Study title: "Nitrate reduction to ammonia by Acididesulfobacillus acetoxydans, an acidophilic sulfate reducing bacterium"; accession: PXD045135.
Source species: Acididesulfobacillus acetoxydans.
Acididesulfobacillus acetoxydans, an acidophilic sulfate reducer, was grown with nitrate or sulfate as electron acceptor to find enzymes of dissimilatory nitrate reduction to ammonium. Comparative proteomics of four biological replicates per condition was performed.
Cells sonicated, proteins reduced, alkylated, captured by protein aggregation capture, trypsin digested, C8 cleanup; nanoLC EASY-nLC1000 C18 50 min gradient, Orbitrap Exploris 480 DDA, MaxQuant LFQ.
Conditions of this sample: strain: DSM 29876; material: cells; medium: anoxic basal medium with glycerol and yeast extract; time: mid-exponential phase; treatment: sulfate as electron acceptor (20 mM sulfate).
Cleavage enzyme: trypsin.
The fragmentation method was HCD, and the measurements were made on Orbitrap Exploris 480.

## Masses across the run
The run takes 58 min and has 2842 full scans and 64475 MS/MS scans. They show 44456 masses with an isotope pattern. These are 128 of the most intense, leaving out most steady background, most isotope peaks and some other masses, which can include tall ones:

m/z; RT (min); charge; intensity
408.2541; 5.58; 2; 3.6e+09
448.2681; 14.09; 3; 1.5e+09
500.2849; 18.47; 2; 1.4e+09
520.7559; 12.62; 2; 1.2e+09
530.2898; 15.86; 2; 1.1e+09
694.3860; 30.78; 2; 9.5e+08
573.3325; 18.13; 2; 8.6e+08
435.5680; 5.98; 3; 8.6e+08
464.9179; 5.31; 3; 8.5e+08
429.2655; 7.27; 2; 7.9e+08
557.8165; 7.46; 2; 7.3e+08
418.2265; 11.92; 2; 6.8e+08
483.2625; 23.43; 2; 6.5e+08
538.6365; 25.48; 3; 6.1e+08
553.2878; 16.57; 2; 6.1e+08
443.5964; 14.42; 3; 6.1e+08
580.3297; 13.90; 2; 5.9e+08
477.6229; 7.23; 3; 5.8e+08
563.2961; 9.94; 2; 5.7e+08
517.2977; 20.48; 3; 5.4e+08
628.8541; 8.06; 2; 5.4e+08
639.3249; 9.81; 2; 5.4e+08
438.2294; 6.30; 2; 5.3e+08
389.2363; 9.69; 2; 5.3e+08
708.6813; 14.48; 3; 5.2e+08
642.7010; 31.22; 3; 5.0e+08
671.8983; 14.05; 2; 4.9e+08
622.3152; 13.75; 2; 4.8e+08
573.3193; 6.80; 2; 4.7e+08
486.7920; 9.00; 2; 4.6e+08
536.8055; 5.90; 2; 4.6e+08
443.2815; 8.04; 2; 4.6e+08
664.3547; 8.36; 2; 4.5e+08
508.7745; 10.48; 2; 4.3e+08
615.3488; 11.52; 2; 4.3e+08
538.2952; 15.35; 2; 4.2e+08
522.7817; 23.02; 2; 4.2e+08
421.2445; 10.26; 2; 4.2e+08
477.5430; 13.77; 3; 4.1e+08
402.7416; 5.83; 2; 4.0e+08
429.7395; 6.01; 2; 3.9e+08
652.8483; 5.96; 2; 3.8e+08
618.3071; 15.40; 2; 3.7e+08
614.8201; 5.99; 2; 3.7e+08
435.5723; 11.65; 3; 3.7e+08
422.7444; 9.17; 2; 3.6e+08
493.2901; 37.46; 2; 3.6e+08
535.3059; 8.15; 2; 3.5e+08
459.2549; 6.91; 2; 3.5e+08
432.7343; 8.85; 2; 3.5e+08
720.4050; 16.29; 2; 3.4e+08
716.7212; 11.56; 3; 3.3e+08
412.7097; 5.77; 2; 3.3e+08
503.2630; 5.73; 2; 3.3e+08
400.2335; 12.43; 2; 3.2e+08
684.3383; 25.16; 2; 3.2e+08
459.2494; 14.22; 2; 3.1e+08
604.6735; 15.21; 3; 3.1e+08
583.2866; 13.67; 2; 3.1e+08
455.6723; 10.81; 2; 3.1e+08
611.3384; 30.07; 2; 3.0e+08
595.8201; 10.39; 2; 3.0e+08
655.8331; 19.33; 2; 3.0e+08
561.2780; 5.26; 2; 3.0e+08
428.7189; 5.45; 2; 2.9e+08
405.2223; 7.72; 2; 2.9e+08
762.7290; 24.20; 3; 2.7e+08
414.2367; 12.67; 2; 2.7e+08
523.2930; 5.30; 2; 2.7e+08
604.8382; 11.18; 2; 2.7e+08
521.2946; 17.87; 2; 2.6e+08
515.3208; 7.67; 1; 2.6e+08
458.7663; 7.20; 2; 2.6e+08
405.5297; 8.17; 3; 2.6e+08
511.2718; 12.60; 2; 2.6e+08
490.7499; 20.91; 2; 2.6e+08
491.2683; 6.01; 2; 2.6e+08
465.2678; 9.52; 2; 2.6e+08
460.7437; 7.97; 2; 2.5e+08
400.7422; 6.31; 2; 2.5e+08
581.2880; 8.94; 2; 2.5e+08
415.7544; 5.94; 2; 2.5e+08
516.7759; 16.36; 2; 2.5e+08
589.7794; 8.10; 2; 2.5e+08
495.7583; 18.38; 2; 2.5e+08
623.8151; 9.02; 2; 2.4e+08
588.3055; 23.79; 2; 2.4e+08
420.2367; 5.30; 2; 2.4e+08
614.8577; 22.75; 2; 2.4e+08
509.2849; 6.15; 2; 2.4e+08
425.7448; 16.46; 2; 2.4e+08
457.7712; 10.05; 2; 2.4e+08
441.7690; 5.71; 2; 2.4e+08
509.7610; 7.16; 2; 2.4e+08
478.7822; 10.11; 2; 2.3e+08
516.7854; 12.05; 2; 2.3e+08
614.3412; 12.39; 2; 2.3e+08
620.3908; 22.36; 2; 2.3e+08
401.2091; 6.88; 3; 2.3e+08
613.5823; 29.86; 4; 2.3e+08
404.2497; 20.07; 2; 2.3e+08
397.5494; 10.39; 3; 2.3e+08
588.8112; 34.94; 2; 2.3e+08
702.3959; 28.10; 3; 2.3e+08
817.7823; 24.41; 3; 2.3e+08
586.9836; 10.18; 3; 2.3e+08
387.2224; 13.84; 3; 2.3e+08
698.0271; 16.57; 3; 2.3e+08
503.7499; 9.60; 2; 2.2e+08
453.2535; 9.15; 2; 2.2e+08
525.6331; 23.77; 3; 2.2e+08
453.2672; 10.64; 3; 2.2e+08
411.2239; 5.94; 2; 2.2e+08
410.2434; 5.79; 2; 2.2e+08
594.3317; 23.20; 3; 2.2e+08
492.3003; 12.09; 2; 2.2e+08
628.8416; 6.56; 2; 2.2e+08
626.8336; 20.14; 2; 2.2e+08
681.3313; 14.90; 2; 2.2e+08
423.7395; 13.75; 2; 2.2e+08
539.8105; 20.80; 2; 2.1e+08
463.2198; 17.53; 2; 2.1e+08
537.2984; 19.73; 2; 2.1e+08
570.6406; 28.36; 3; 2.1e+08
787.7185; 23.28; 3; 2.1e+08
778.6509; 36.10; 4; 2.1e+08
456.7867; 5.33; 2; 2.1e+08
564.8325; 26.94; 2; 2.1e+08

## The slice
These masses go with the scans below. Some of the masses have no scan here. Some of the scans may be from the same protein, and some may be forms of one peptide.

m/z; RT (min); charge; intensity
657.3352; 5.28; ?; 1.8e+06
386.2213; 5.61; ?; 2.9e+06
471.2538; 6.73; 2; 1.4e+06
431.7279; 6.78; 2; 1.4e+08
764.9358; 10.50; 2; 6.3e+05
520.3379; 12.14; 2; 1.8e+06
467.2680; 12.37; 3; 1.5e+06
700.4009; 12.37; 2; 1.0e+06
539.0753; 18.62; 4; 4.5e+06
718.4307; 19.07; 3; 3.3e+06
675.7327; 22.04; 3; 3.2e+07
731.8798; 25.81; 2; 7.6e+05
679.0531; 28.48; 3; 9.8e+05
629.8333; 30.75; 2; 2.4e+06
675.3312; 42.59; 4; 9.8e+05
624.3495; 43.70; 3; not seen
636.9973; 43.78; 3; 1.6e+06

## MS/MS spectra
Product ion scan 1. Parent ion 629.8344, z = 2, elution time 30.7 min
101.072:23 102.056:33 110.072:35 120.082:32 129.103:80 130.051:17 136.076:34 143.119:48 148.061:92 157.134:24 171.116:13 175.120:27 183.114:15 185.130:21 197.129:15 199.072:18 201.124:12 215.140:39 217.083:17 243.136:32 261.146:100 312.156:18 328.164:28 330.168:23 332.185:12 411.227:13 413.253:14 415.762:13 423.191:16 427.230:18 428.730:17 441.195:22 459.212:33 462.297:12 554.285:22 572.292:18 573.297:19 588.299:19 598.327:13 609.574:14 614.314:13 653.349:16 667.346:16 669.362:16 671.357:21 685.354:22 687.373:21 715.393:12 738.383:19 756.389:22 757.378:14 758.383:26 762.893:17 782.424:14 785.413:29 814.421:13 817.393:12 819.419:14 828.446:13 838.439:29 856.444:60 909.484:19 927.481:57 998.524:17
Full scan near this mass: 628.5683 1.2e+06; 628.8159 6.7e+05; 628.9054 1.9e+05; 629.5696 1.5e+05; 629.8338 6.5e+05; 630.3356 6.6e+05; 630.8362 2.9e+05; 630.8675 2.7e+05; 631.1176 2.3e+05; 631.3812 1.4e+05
Peak annotations: 148.061 [y1 +E], 261.146 [y2 +L], 332.185 [y3 +A], 588.299 [y7], 687.373 [y8 +V], 243.136 [b2 +EI], 330.168 [b3 +S], 459.212 [b4 +E], 572.292 [b5 +I], 671.357 [b6 +V], 785.413 [b8 +GG], 856.444 [b9 +A], 927.481 [b10 +A], 998.524 [b11 +A], 130.051 [y1-H2O], 669.362 [y8-H2O], 312.156 [b3-H2O], 441.195 [b4-H2O], 554.285 [b5-H2O], 653.349 [b6-H2O], 838.439 [b9-H2O], 909.484 [b10-H2O], 102.056 [a1], 215.140 [a2], 828.446 [a9], 157.134 [internal AL-CO], 183.114 [internal IS-H2O], 185.130 [internal AL], 199.072 [internal SE-H2O], 201.124 [internal IS], 217.083 [internal SE]
Plausible peptides: {"EISEIVGGAAALE": "near certain"}
Source protein: ATP synthase gamma chain (atpG, A0A8S0XUT9)

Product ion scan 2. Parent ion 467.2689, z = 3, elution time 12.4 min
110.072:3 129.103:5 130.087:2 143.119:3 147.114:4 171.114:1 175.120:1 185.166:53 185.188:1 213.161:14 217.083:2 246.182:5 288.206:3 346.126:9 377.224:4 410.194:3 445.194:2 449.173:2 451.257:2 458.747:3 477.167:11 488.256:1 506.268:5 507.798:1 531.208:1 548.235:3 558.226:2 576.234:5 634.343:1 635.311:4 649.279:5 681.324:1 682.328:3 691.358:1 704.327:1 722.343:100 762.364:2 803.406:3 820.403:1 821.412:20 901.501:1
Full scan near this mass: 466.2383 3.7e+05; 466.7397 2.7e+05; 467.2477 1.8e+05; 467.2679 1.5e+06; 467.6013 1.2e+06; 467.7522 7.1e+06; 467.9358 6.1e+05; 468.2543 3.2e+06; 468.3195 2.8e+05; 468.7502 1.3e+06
Peak annotations: 147.114 [y1 +K], 246.182 [y2 +V], 901.501 [y8], 451.257 [y8(2+)], 507.798 [y9(2+) +L], 129.103 [y1-H2O], 130.087 [y1-NH3]
Plausible peptides: {"TNGLLTEEKAPVK": "very likely"}
Source protein: ATP synthase gamma chain (atpG, A0A8S0XUT9)
Probably mixed in: LVSEEMVK (2+), giving 213.161 [b2], 377.224 [y3], 506.268 [y4], 635.311 [y5], 722.343 [y6], 821.412 [y7]

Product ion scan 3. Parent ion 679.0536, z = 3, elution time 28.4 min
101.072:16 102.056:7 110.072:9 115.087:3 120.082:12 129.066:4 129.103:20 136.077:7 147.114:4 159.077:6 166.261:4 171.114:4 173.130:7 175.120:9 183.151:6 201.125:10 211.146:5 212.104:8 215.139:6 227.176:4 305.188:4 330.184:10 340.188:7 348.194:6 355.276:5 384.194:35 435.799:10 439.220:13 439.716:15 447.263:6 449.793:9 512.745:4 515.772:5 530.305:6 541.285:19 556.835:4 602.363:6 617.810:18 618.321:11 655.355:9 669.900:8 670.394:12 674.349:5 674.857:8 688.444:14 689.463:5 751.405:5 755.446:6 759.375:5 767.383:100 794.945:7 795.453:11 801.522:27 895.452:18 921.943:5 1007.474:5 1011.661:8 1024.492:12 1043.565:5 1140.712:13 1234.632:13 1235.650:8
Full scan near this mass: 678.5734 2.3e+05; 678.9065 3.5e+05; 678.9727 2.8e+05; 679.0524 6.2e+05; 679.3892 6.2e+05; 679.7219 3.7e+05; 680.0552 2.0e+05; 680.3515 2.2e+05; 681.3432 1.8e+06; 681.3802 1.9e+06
Peak annotations: 175.120 [y1 +R], 541.285 [y5], 767.383 [y7 +PE], 384.194 [y7(2+)], 895.452 [y8 +Q], 1024.492 [y9 +E], 512.745 [y9(2+)], 1234.632 [y11 +PI], 617.810 [y11(2+)], 674.349 [y12(2+) +L], 794.945 [y14(2+) +KL], 201.125 [b2 +LS], 348.194 [b3 +F], 447.263 [b4 +V], 688.444 [b6 +KL], 801.522 [b7 +L], 449.793 [b8(2+) +P], 1011.661 [b9 +I], 1140.712 [b10 +E], 439.220 [y8-H2O(2+)], 439.716 [y8-NH3(2+)], 1007.474 [y9-NH3], 330.184 [b3-H2O], 173.130 [a2], 183.151 [internal LP-CO], 211.146 [internal LP], 227.176 [internal LL], 340.188 [internal PIE], 101.072 [imm Q], 102.056 [imm E], 110.072 [imm H], 120.082 [imm F], 674.857 [y12(2+) iso1], 795.453 [y14(2+) iso1]
Plausible peptides: {"LSFVKLLPIEQPESHAAR": "near certain"}
Source protein: ATP synthase gamma chain (atpG, A0A8S0XUT9)

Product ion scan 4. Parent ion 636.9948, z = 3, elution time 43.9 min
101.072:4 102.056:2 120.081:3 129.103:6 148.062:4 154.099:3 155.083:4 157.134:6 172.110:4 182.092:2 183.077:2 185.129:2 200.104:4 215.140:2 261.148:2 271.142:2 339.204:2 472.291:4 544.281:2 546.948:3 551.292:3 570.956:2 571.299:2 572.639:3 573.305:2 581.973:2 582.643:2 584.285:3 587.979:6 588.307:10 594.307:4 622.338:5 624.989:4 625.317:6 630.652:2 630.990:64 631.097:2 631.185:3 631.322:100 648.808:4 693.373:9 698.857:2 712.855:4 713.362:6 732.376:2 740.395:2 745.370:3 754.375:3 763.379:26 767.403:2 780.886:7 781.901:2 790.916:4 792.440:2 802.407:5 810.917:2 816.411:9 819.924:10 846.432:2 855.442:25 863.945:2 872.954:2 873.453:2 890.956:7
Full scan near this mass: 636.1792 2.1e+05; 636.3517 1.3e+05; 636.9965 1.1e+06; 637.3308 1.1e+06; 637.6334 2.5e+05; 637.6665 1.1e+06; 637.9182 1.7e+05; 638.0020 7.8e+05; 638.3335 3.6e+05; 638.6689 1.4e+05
Peak annotations: 148.062 [y1 +E], 261.148 [y2 +L], 588.307 [y7], 712.855 [y14(2+)], 763.379 [y15(2+) +T], 819.924 [y16(2+) +I], 546.948 [y16(3+)], 855.442 [y17(2+) +A], 890.956 [y18(2+) +A], 594.307 [y18(3+)], 200.104 [b2 +QA], 271.142 [b3 +A], 754.375 [y15-H2O(2+)], 810.917 [y16-H2O(2+)], 846.432 [y17-H2O(2+)], 182.092 [b2-H2O], 183.077 [b2-NH3], 745.370 [b15-NH3(2+)], 780.886 [b16-NH3(2+)], 816.411 [b17-NH3(2+)], 872.954 [b18-NH3(2+)], 101.072 [a1], 172.110 [a2], 630.990 [prec-H2O(3+)], 631.322 [prec-NH3(3+)], 157.134 [internal AI-CO], 185.129 [internal AI], 215.140 [internal IT], 102.056 [imm E], 713.362 [y14(2+) iso1], 873.453 [b18-NH3(2+) iso1]
Plausible peptides: {"QAAITKEISEIVGGAAALE + a calcium ion in place of two protons (+37.947 Da) (site open)": "toss-up"}
Source protein: ATP synthase gamma chain (atpG, A0A8S0XUT9), if the peptide is right

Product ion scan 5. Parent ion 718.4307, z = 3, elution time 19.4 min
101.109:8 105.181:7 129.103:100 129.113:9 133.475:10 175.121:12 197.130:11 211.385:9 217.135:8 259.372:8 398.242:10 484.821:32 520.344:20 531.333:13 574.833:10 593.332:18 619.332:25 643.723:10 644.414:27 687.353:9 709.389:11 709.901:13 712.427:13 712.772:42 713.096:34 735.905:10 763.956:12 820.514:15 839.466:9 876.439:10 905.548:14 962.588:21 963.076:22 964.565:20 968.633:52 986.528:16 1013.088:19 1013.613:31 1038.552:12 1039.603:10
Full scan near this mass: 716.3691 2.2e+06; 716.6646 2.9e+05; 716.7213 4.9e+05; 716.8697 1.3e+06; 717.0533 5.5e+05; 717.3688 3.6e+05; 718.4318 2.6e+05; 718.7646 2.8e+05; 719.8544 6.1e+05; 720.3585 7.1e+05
Peak annotations: 175.121 [y1 +R], 531.333 [y5], 644.414 [y6 +L], 968.633 [y9 +PVK], 484.821 [y9(2+)], 520.344 [y10(2+) +A], 763.956 [y14(2+)], 905.548 [y17(2+) +GLL], 962.588 [y18(2+) +N], 1013.088 [y19(2+) +T], 986.528 [b9], 593.332 [b11(2+) +KA], 839.466 [b8-H2O], 101.109 [a1], 712.427 [prec-H2O(3+)], 398.242 [internal NGLL]
Plausible peptides: {"KTNGLLTEEKAPVKLVTVGR": "very likely"}
Source protein: ATP synthase gamma chain (atpG, A0A8S0XUT9)

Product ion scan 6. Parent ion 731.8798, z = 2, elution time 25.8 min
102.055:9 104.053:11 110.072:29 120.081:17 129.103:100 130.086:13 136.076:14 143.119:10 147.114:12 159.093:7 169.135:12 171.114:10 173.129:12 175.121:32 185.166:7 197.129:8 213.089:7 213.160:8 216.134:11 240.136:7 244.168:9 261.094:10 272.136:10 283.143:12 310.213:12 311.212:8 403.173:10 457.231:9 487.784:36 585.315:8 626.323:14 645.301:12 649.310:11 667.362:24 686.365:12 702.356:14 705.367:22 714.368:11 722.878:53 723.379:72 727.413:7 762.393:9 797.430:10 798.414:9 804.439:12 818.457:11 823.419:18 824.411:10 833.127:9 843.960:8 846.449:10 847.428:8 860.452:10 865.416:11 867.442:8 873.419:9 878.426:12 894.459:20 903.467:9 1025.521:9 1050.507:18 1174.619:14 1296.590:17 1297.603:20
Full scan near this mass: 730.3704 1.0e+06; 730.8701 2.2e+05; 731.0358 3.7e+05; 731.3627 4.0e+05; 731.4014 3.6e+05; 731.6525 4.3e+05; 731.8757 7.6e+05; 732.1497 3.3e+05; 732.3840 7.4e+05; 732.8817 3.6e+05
Peak annotations: 175.121 [y1 +R], 705.367 [y6], 818.457 [y7 +L], 487.784 [y8(2+) +R], 667.362 [y11(2+) +MID], 261.094 [b2 +EM], 645.301 [b5 +IDR], 1174.619 [b10], 272.136 [y2-NH3], 403.173 [y3-NH3], 102.055 [a1], 722.878 [prec-H2O(2+)], 723.379 [prec-NH3(2+)], 104.053 [imm M]
Plausible peptides: {"EMIDRLTLAMNR": "near certain"}
Source protein: ATP synthase gamma chain (atpG, A0A8S0XUT9)

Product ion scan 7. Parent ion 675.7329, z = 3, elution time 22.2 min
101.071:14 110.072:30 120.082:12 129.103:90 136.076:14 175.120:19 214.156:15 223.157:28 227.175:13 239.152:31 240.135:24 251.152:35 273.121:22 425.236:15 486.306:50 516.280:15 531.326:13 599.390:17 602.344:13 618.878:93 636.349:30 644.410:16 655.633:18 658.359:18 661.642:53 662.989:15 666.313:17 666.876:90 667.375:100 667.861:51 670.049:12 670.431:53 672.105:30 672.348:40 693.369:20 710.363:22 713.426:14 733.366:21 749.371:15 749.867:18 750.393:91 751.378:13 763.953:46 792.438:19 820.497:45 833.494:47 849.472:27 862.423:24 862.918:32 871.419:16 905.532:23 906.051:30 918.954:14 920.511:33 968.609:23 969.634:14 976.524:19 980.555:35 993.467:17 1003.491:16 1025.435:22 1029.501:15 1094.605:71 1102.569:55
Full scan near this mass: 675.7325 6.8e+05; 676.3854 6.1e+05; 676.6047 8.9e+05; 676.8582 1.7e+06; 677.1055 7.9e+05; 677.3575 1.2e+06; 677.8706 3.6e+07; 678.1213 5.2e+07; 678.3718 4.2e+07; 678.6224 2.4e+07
Relative to scan 5, the neutral mass is about 128.09 Da lighter. The peaks in common include that scan's y1, y5, y6, y14(2+) and y17(2+).
Peak annotations: 175.120 [y1 +R], 531.326 [y5], 644.410 [y6 +L], 968.609 [y9 +PVK], 713.426 [y13(2+)], 763.953 [y14(2+) +T], 820.497 [y15(2+) +L], 905.532 [y17(2+) +GL], 273.121 [b3 +TNG], 670.049 [prec-NH3(3+)]
Plausible peptides: {"TNGLLTEEKAPVKLVTVGR": "very likely"}
Source protein: ATP synthase gamma chain (atpG, A0A8S0XUT9)
Probably mixed in: QKNFYALPITR (2+), giving 486.306 [y4], 599.390 [y5], 670.431 [y6], 833.494 [y7], 980.555 [y8], 1094.605 [y9]

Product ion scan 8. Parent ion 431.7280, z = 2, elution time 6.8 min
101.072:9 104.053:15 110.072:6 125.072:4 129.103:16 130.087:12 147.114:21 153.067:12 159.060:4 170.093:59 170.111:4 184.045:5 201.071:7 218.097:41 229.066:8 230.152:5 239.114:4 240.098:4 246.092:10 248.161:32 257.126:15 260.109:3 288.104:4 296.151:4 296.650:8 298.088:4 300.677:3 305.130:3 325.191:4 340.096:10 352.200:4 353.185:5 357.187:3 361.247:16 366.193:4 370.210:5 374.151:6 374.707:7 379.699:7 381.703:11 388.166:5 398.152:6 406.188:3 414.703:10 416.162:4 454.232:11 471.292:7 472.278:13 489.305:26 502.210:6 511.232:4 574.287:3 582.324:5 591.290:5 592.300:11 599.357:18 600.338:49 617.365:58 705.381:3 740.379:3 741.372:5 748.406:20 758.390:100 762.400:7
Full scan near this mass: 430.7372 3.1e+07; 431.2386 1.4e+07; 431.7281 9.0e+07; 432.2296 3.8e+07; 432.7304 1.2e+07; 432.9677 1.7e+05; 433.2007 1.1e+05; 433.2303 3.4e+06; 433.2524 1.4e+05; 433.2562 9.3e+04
Peak annotations: 147.114 [y1 +K], 248.161 [y2 +T], 361.247 [y3 +I], 489.305 [y4 +Q], 617.365 [y5 +Q], 748.406 [y6 +M], 374.707 [y6(2+)], 246.092 [b2 +NM], 374.151 [b3 +Q], 502.210 [b4 +Q], 129.103 [y1-H2O], 130.087 [y1-NH3], 230.152 [y2-H2O], 471.292 [y4-H2O], 472.278 [y4-NH3], 599.357 [y5-H2O], 600.338 [y5-NH3], 366.193 [y6-NH3(2+)], 229.066 [b2-NH3], 218.097 [a2], 257.126 [internal QQ], 260.109 [internal MQ], 370.210 [internal QQI], 388.166 [internal MQQ], 101.072 [imm Q], 104.053 [imm M]
Plausible peptides: {"NMQQITK": "near certain"}
Source protein: ATP synthase gamma chain (atpG, A0A8S0XUT9)

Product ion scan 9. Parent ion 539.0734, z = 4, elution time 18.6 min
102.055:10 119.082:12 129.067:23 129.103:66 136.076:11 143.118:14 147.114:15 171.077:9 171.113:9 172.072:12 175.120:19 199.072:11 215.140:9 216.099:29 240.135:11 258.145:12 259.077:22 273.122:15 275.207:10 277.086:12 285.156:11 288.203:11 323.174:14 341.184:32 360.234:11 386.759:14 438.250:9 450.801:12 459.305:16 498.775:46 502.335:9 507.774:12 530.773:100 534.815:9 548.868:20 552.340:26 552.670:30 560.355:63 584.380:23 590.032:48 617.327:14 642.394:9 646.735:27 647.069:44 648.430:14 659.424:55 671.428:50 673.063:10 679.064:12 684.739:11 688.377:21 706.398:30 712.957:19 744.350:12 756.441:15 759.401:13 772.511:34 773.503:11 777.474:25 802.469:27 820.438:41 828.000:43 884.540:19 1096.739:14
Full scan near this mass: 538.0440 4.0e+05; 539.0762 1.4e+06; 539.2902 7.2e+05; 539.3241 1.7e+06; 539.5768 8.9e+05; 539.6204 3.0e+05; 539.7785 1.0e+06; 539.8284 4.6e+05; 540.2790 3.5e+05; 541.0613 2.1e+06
Relative to scan 7, this peptide measures about 128.09 Da heavier. Recurring here: that scan's b3. Shifted by that mass, divided by the ion's charge: scan 7's y5 to 659.424 (y6 here), y6 to 772.511 (y7 here), y13(2+) to 777.474 (y14(2+) here), y14(2+) to 828.000 (y15(2+) here), y15(2+) to 884.540 (y16(2+) here).
Peak annotations: 147.114 [y1 +K], 360.234 [y3 +GR], 459.305 [y4 +V], 560.355 [y5 +T], 659.424 [y6 +V], 772.511 [y7 +L], 386.759 [y7(2+)], 450.801 [y8(2+) +K], 1096.739 [y10 +PV], 548.868 [y10(2+)], 584.380 [y11(2+) +A], 648.430 [y12(2+) +K], 712.957 [y13(2+) +E], 777.474 [y14(2+) +E], 828.000 [y15(2+) +T], 552.340 [y15(3+)], 884.540 [y16(2+) +L], 590.032 [y16(3+)], 646.735 [y18(3+) +GL], 684.739 [y19(3+) +N], 216.099 [b2 +TN], 273.122 [b3 +G], 129.103 [y1-H2O], 642.394 [y6-NH3], 199.072 [b2-NH3], 534.815 [prec-NH3(4+)], 143.118 [internal GL-CO], 171.113 [internal GL], 172.072 [internal NG], 215.140 [internal LT], 240.135 [internal EK-H2O], 258.145 [internal EK], 285.156 [internal NGL], 102.055 [imm E], 552.670 [y15(3+) iso1], 647.069 [y18(3+) iso1]
Plausible peptides: {"TNGLLTEEKAPVKLVTVGRK": "near certain"}
Source protein: ATP synthase gamma chain (atpG, A0A8S0XUT9)

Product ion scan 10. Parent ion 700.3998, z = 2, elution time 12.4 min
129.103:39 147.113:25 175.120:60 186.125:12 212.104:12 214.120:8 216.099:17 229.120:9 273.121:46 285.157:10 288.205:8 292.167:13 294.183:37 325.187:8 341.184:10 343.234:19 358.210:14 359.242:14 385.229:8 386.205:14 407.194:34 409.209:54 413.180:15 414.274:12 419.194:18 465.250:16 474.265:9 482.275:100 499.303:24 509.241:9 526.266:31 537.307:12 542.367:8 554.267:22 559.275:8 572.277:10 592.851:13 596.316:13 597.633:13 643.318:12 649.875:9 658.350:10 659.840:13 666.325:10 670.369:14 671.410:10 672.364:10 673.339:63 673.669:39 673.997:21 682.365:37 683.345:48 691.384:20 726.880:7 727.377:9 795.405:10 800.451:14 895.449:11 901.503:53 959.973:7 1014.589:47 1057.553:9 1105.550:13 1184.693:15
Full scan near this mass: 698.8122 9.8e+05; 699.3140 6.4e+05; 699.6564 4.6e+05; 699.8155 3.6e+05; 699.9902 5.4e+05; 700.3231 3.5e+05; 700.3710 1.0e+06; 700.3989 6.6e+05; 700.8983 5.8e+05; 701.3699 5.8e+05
Compared with scan 9, the neutral mass is about 753.48 Da lighter. Shared peaks include scan 9's b2, b3 and y1.
Peak annotations: 147.113 [y1 +K], 343.234 [y3 +PV], 414.274 [y4 +A], 542.367 [y5 +K], 671.410 [y6 +E], 800.451 [y7 +E], 901.503 [y8 +T], 1014.589 [y9 +L], 1184.693 [y11 +GL], 592.851 [y11(2+)], 649.875 [y12(2+) +N], 216.099 [b2 +TN], 273.121 [b3 +G], 386.205 [b4 +L], 1057.553 [b10], 129.103 [y1-H2O], 358.210 [a4], 691.384 [prec-H2O(2+)], 285.157 [internal NGL]
Plausible peptides: {"TNGLLTEEKAPVK": "near certain"}
Source protein: ATP synthase gamma chain (atpG, A0A8S0XUT9)

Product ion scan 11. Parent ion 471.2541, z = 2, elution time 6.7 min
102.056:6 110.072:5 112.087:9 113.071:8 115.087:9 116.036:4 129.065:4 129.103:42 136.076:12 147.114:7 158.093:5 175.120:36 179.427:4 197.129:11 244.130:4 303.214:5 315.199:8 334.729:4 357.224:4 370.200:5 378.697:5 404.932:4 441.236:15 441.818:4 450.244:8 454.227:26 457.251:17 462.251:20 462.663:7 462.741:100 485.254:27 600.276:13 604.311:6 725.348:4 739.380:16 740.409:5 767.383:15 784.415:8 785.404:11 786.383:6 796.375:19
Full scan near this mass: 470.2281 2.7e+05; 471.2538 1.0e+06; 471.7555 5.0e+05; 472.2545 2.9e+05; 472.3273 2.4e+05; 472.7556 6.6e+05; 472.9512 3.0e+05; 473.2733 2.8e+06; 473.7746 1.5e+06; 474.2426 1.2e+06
Peak annotations: 175.120 [y1 +R], 485.254 [y3 +FY], 600.276 [y4 +D], 378.697 [y5(2+) +R], 457.251 [b4], 604.311 [b5 +F], 767.383 [b6 +Y], 158.093 [y1-NH3], 796.375 [y6-NH3], 462.251 [prec-H2O(2+)], 462.741 [prec-NH3(2+)], 112.087 [imm R-NH3], 136.076 [imm Y]
Plausible peptides: {"KGRDFYR": "very likely"}
Source protein: ATP synthase gamma chain (atpG, A0A8S0XUT9)

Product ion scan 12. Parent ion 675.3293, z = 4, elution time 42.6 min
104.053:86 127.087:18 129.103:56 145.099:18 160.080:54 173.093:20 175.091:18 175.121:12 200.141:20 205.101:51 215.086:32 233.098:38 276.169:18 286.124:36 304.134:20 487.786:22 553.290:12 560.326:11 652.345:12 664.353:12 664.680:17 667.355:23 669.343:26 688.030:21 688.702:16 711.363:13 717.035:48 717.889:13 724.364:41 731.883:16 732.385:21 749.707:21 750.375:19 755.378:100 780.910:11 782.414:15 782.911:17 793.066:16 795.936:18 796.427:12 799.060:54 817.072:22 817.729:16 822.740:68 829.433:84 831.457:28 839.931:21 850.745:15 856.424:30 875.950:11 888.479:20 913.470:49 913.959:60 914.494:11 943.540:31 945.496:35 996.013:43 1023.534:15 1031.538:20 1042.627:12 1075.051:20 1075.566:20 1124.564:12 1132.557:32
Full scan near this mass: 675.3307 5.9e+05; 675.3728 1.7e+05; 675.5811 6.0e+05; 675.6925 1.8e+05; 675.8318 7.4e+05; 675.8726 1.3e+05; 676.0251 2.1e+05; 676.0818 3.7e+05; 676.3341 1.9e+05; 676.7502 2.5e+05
Against scan 6, the neutral mass is about 1235.54 Da heavier. The peaks in common include that scan's y1, y8(2+) and y11(2+).
Peak annotations: 175.121 [y1 +R], 487.786 [y8(2+)], 667.355 [y11(2+) +MID], 731.883 [y12(2+) +E], 795.936 [y13(2+) +K], 831.457 [y14(2+) +A], 888.479 [y15(2+) +N], 945.496 [y16(2+) +N], 996.013 [y17(2+) +T], 664.353 [y17(3+)], 1031.538 [y18(2+) +A], 688.030 [y18(3+)], 1075.051 [y19(2+) +S], 717.035 [y19(3+)], 1132.557 [y20(2+) +D], 755.378 [y20(3+)], 799.060 [y21(3+) +M], 822.740 [y22(3+) +A], 856.424 [y23(3+) +T], 233.098 [b2 +MT], 304.134 [b3 +A], 215.086 [b2-H2O], 286.124 [b3-H2O], 205.101 [a2], 145.099 [internal TA-CO], 173.093 [internal TA], 200.141 [internal AK], 104.053 [imm M], 732.385 [y12(2+) iso1]
Plausible peptides: {"MTAMDSATNNAKEMIDRLTLAMNR": "near certain"}
Source protein: ATP synthase gamma chain (atpG, A0A8S0XUT9)

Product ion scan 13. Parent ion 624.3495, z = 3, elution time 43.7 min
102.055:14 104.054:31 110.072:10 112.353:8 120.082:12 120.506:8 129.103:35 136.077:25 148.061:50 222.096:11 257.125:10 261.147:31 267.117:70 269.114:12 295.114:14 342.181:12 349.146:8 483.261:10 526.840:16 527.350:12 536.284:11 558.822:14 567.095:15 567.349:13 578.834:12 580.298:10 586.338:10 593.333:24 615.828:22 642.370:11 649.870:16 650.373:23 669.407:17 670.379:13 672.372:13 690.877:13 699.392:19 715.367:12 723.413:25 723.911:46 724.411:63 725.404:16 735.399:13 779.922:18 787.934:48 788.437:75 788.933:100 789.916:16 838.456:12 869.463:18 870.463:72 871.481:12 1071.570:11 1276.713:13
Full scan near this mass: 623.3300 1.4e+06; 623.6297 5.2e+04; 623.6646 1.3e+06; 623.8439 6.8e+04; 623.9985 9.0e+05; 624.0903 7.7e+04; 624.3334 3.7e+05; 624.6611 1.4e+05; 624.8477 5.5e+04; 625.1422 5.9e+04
Relative to scan 1, this peptide measures about 612.37 Da heavier. The peaks in common include scan 1's y1 and y2. Moved by the same mass: that scan's b4 to 1071.570 (b10 here).
Peak annotations: 148.061 [y1 +E], 261.147 [y2 +L], 1071.570 [b10], 536.284 [b10(2+)], 642.370 [b12(2+) +IV], 699.392 [b14(2+) +GG], 735.399 [y15-H2O(2+)], 724.411 [b7-H2O], 690.877 [b14-NH3(2+)], 102.055 [imm E]
Plausible peptides: {"QAAITKEISEIVGGAAALE": "very likely"}
Source protein: ATP synthase gamma chain (atpG, A0A8S0XUT9)

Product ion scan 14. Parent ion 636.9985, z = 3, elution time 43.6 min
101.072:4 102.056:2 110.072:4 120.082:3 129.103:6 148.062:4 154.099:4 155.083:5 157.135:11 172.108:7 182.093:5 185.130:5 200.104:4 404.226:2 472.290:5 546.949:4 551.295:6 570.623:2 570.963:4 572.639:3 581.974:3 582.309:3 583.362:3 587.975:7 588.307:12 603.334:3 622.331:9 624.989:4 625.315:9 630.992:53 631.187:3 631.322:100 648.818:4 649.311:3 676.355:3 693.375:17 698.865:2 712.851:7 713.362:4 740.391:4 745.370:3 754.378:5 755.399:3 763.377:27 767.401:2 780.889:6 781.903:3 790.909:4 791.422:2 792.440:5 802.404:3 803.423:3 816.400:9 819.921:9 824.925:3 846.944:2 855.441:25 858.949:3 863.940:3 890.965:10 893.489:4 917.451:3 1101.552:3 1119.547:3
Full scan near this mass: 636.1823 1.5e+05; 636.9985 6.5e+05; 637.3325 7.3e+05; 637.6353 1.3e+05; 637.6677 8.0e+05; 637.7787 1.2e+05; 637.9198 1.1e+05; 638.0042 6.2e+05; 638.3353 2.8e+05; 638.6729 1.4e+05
Peak annotations: none made
Plausible peptides: not identified

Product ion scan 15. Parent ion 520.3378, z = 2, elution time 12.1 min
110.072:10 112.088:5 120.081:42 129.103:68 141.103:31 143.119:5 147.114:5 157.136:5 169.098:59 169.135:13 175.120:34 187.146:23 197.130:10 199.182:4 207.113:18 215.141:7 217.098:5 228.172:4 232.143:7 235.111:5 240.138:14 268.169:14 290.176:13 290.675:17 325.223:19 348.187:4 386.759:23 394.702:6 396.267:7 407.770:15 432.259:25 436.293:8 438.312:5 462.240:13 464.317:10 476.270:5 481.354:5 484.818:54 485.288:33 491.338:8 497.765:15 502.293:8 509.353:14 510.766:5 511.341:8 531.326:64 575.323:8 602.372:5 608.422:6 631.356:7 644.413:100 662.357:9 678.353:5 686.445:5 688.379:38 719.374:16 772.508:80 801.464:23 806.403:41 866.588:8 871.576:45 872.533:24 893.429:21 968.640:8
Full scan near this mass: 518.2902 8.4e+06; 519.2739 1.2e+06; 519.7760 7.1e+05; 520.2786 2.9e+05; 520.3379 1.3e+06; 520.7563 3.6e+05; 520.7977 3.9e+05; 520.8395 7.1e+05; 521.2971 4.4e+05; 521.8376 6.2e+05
Against scan 7, the neutral mass is about 985.52 Da lighter. Shared peaks include scan 7's y1, y5 and y6.
Peak annotations: 175.120 [y1 +R], 232.143 [y2 +G], 432.259 [y4 +TV], 531.326 [y5 +V], 644.413 [y6 +L], 772.508 [y7 +K], 386.759 [y7(2+)], 871.576 [y8 +V], 436.293 [y8(2+)], 968.640 [y9 +P], 484.818 [y9(2+)], 169.098 [b2 +AP], 268.169 [b3 +V], 396.267 [b4 +K], 509.353 [b5 +L], 608.422 [b6 +V], 491.338 [b5-H2O], 141.103 [a2], 481.354 [a5], 511.341 [prec-H2O(2+)], 169.135 [internal PV-CO], 197.130 [internal PV], 228.172 [internal VK], 325.223 [internal PVK], 438.312 [internal PVKL], 112.088 [imm R-NH3]
Plausible peptides: {"APVKLVTVGR": "near certain"}
Source protein: ATP synthase gamma chain (atpG, A0A8S0XUT9)

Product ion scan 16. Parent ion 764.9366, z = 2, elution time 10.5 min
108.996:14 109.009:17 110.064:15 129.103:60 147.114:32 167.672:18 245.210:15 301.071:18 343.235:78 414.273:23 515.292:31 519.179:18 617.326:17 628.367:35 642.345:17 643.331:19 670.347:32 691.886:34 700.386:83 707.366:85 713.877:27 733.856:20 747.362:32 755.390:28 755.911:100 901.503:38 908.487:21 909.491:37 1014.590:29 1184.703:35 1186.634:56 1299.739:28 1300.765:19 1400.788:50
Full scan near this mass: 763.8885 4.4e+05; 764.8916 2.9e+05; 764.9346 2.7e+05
Compared with scan 10, this peptide measures about 129.07 Da heavier. Recurring here: scan 10's y1, y3, y4, y8, y9 and y11. Moved by the same mass: scan 10's b4 to 515.292 (b5 here), b10 to 1186.634 (b11 here).
Peak annotations: 147.114 [y1 +K], 343.235 [y3 +PV], 414.273 [y4 +A], 901.503 [y8], 1014.590 [y9 +L], 1184.703 [y11 +GL], 1299.739 [y12 +N[+0.9840]], 1400.788 [y13 +T], 515.292 [b5], 628.367 [b6 +L], 1186.634 [b11], 642.345 [b12(2+) +P], 691.886 [b13(2+) +V], 129.103 [y1-H2O]
Plausible peptides: {"KTN[+0.9840]GLLTEEKAPVK": "near certain"}
Source protein: ATP synthase gamma chain (atpG, A0A8S0XUT9)

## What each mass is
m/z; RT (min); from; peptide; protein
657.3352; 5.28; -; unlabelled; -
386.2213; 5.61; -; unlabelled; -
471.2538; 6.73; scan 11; KGRDFYR; atpG
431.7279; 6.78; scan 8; NMQQITK; atpG
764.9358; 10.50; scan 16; KTN[+0.9840]GLLTEEKAPVK; atpG
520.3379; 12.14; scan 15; APVKLVTVGR; atpG
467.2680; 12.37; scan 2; TNGLLTEEKAPVK; atpG
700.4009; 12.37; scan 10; TNGLLTEEKAPVK; atpG
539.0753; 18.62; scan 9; TNGLLTEEKAPVKLVTVGRK; atpG
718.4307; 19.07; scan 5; KTNGLLTEEKAPVKLVTVGR; atpG
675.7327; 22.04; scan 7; TNGLLTEEKAPVKLVTVGR; atpG
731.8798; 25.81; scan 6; EMIDRLTLAMNR; atpG
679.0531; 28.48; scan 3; LSFVKLLPIEQPESHAAR; atpG
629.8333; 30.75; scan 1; EISEIVGGAAALE; atpG
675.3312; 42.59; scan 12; MTAMDSATNNAKEMIDRLTLAMNR; atpG
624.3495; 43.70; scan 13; QAAITKEISEIVGGAAALE; atpG
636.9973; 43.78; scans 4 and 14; QAAITKEISEIVGGAAALE + a calcium ion in place of two protons (+37.947 Da) (site open) (only a guess); atpG, if the peptide is right

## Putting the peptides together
- Scans 1, 2, 3, 5, 6, 7, 8, 9, 10, 11, 12, 13, 15 and 16: 13 peptides of ATP synthase gamma chain (atpG, A0A8S0XUT9). These scans cover residues 16-22, 98-124, 180-197, 237-260 and 263-281 of its 281 residues. Scan 4 may belong here too.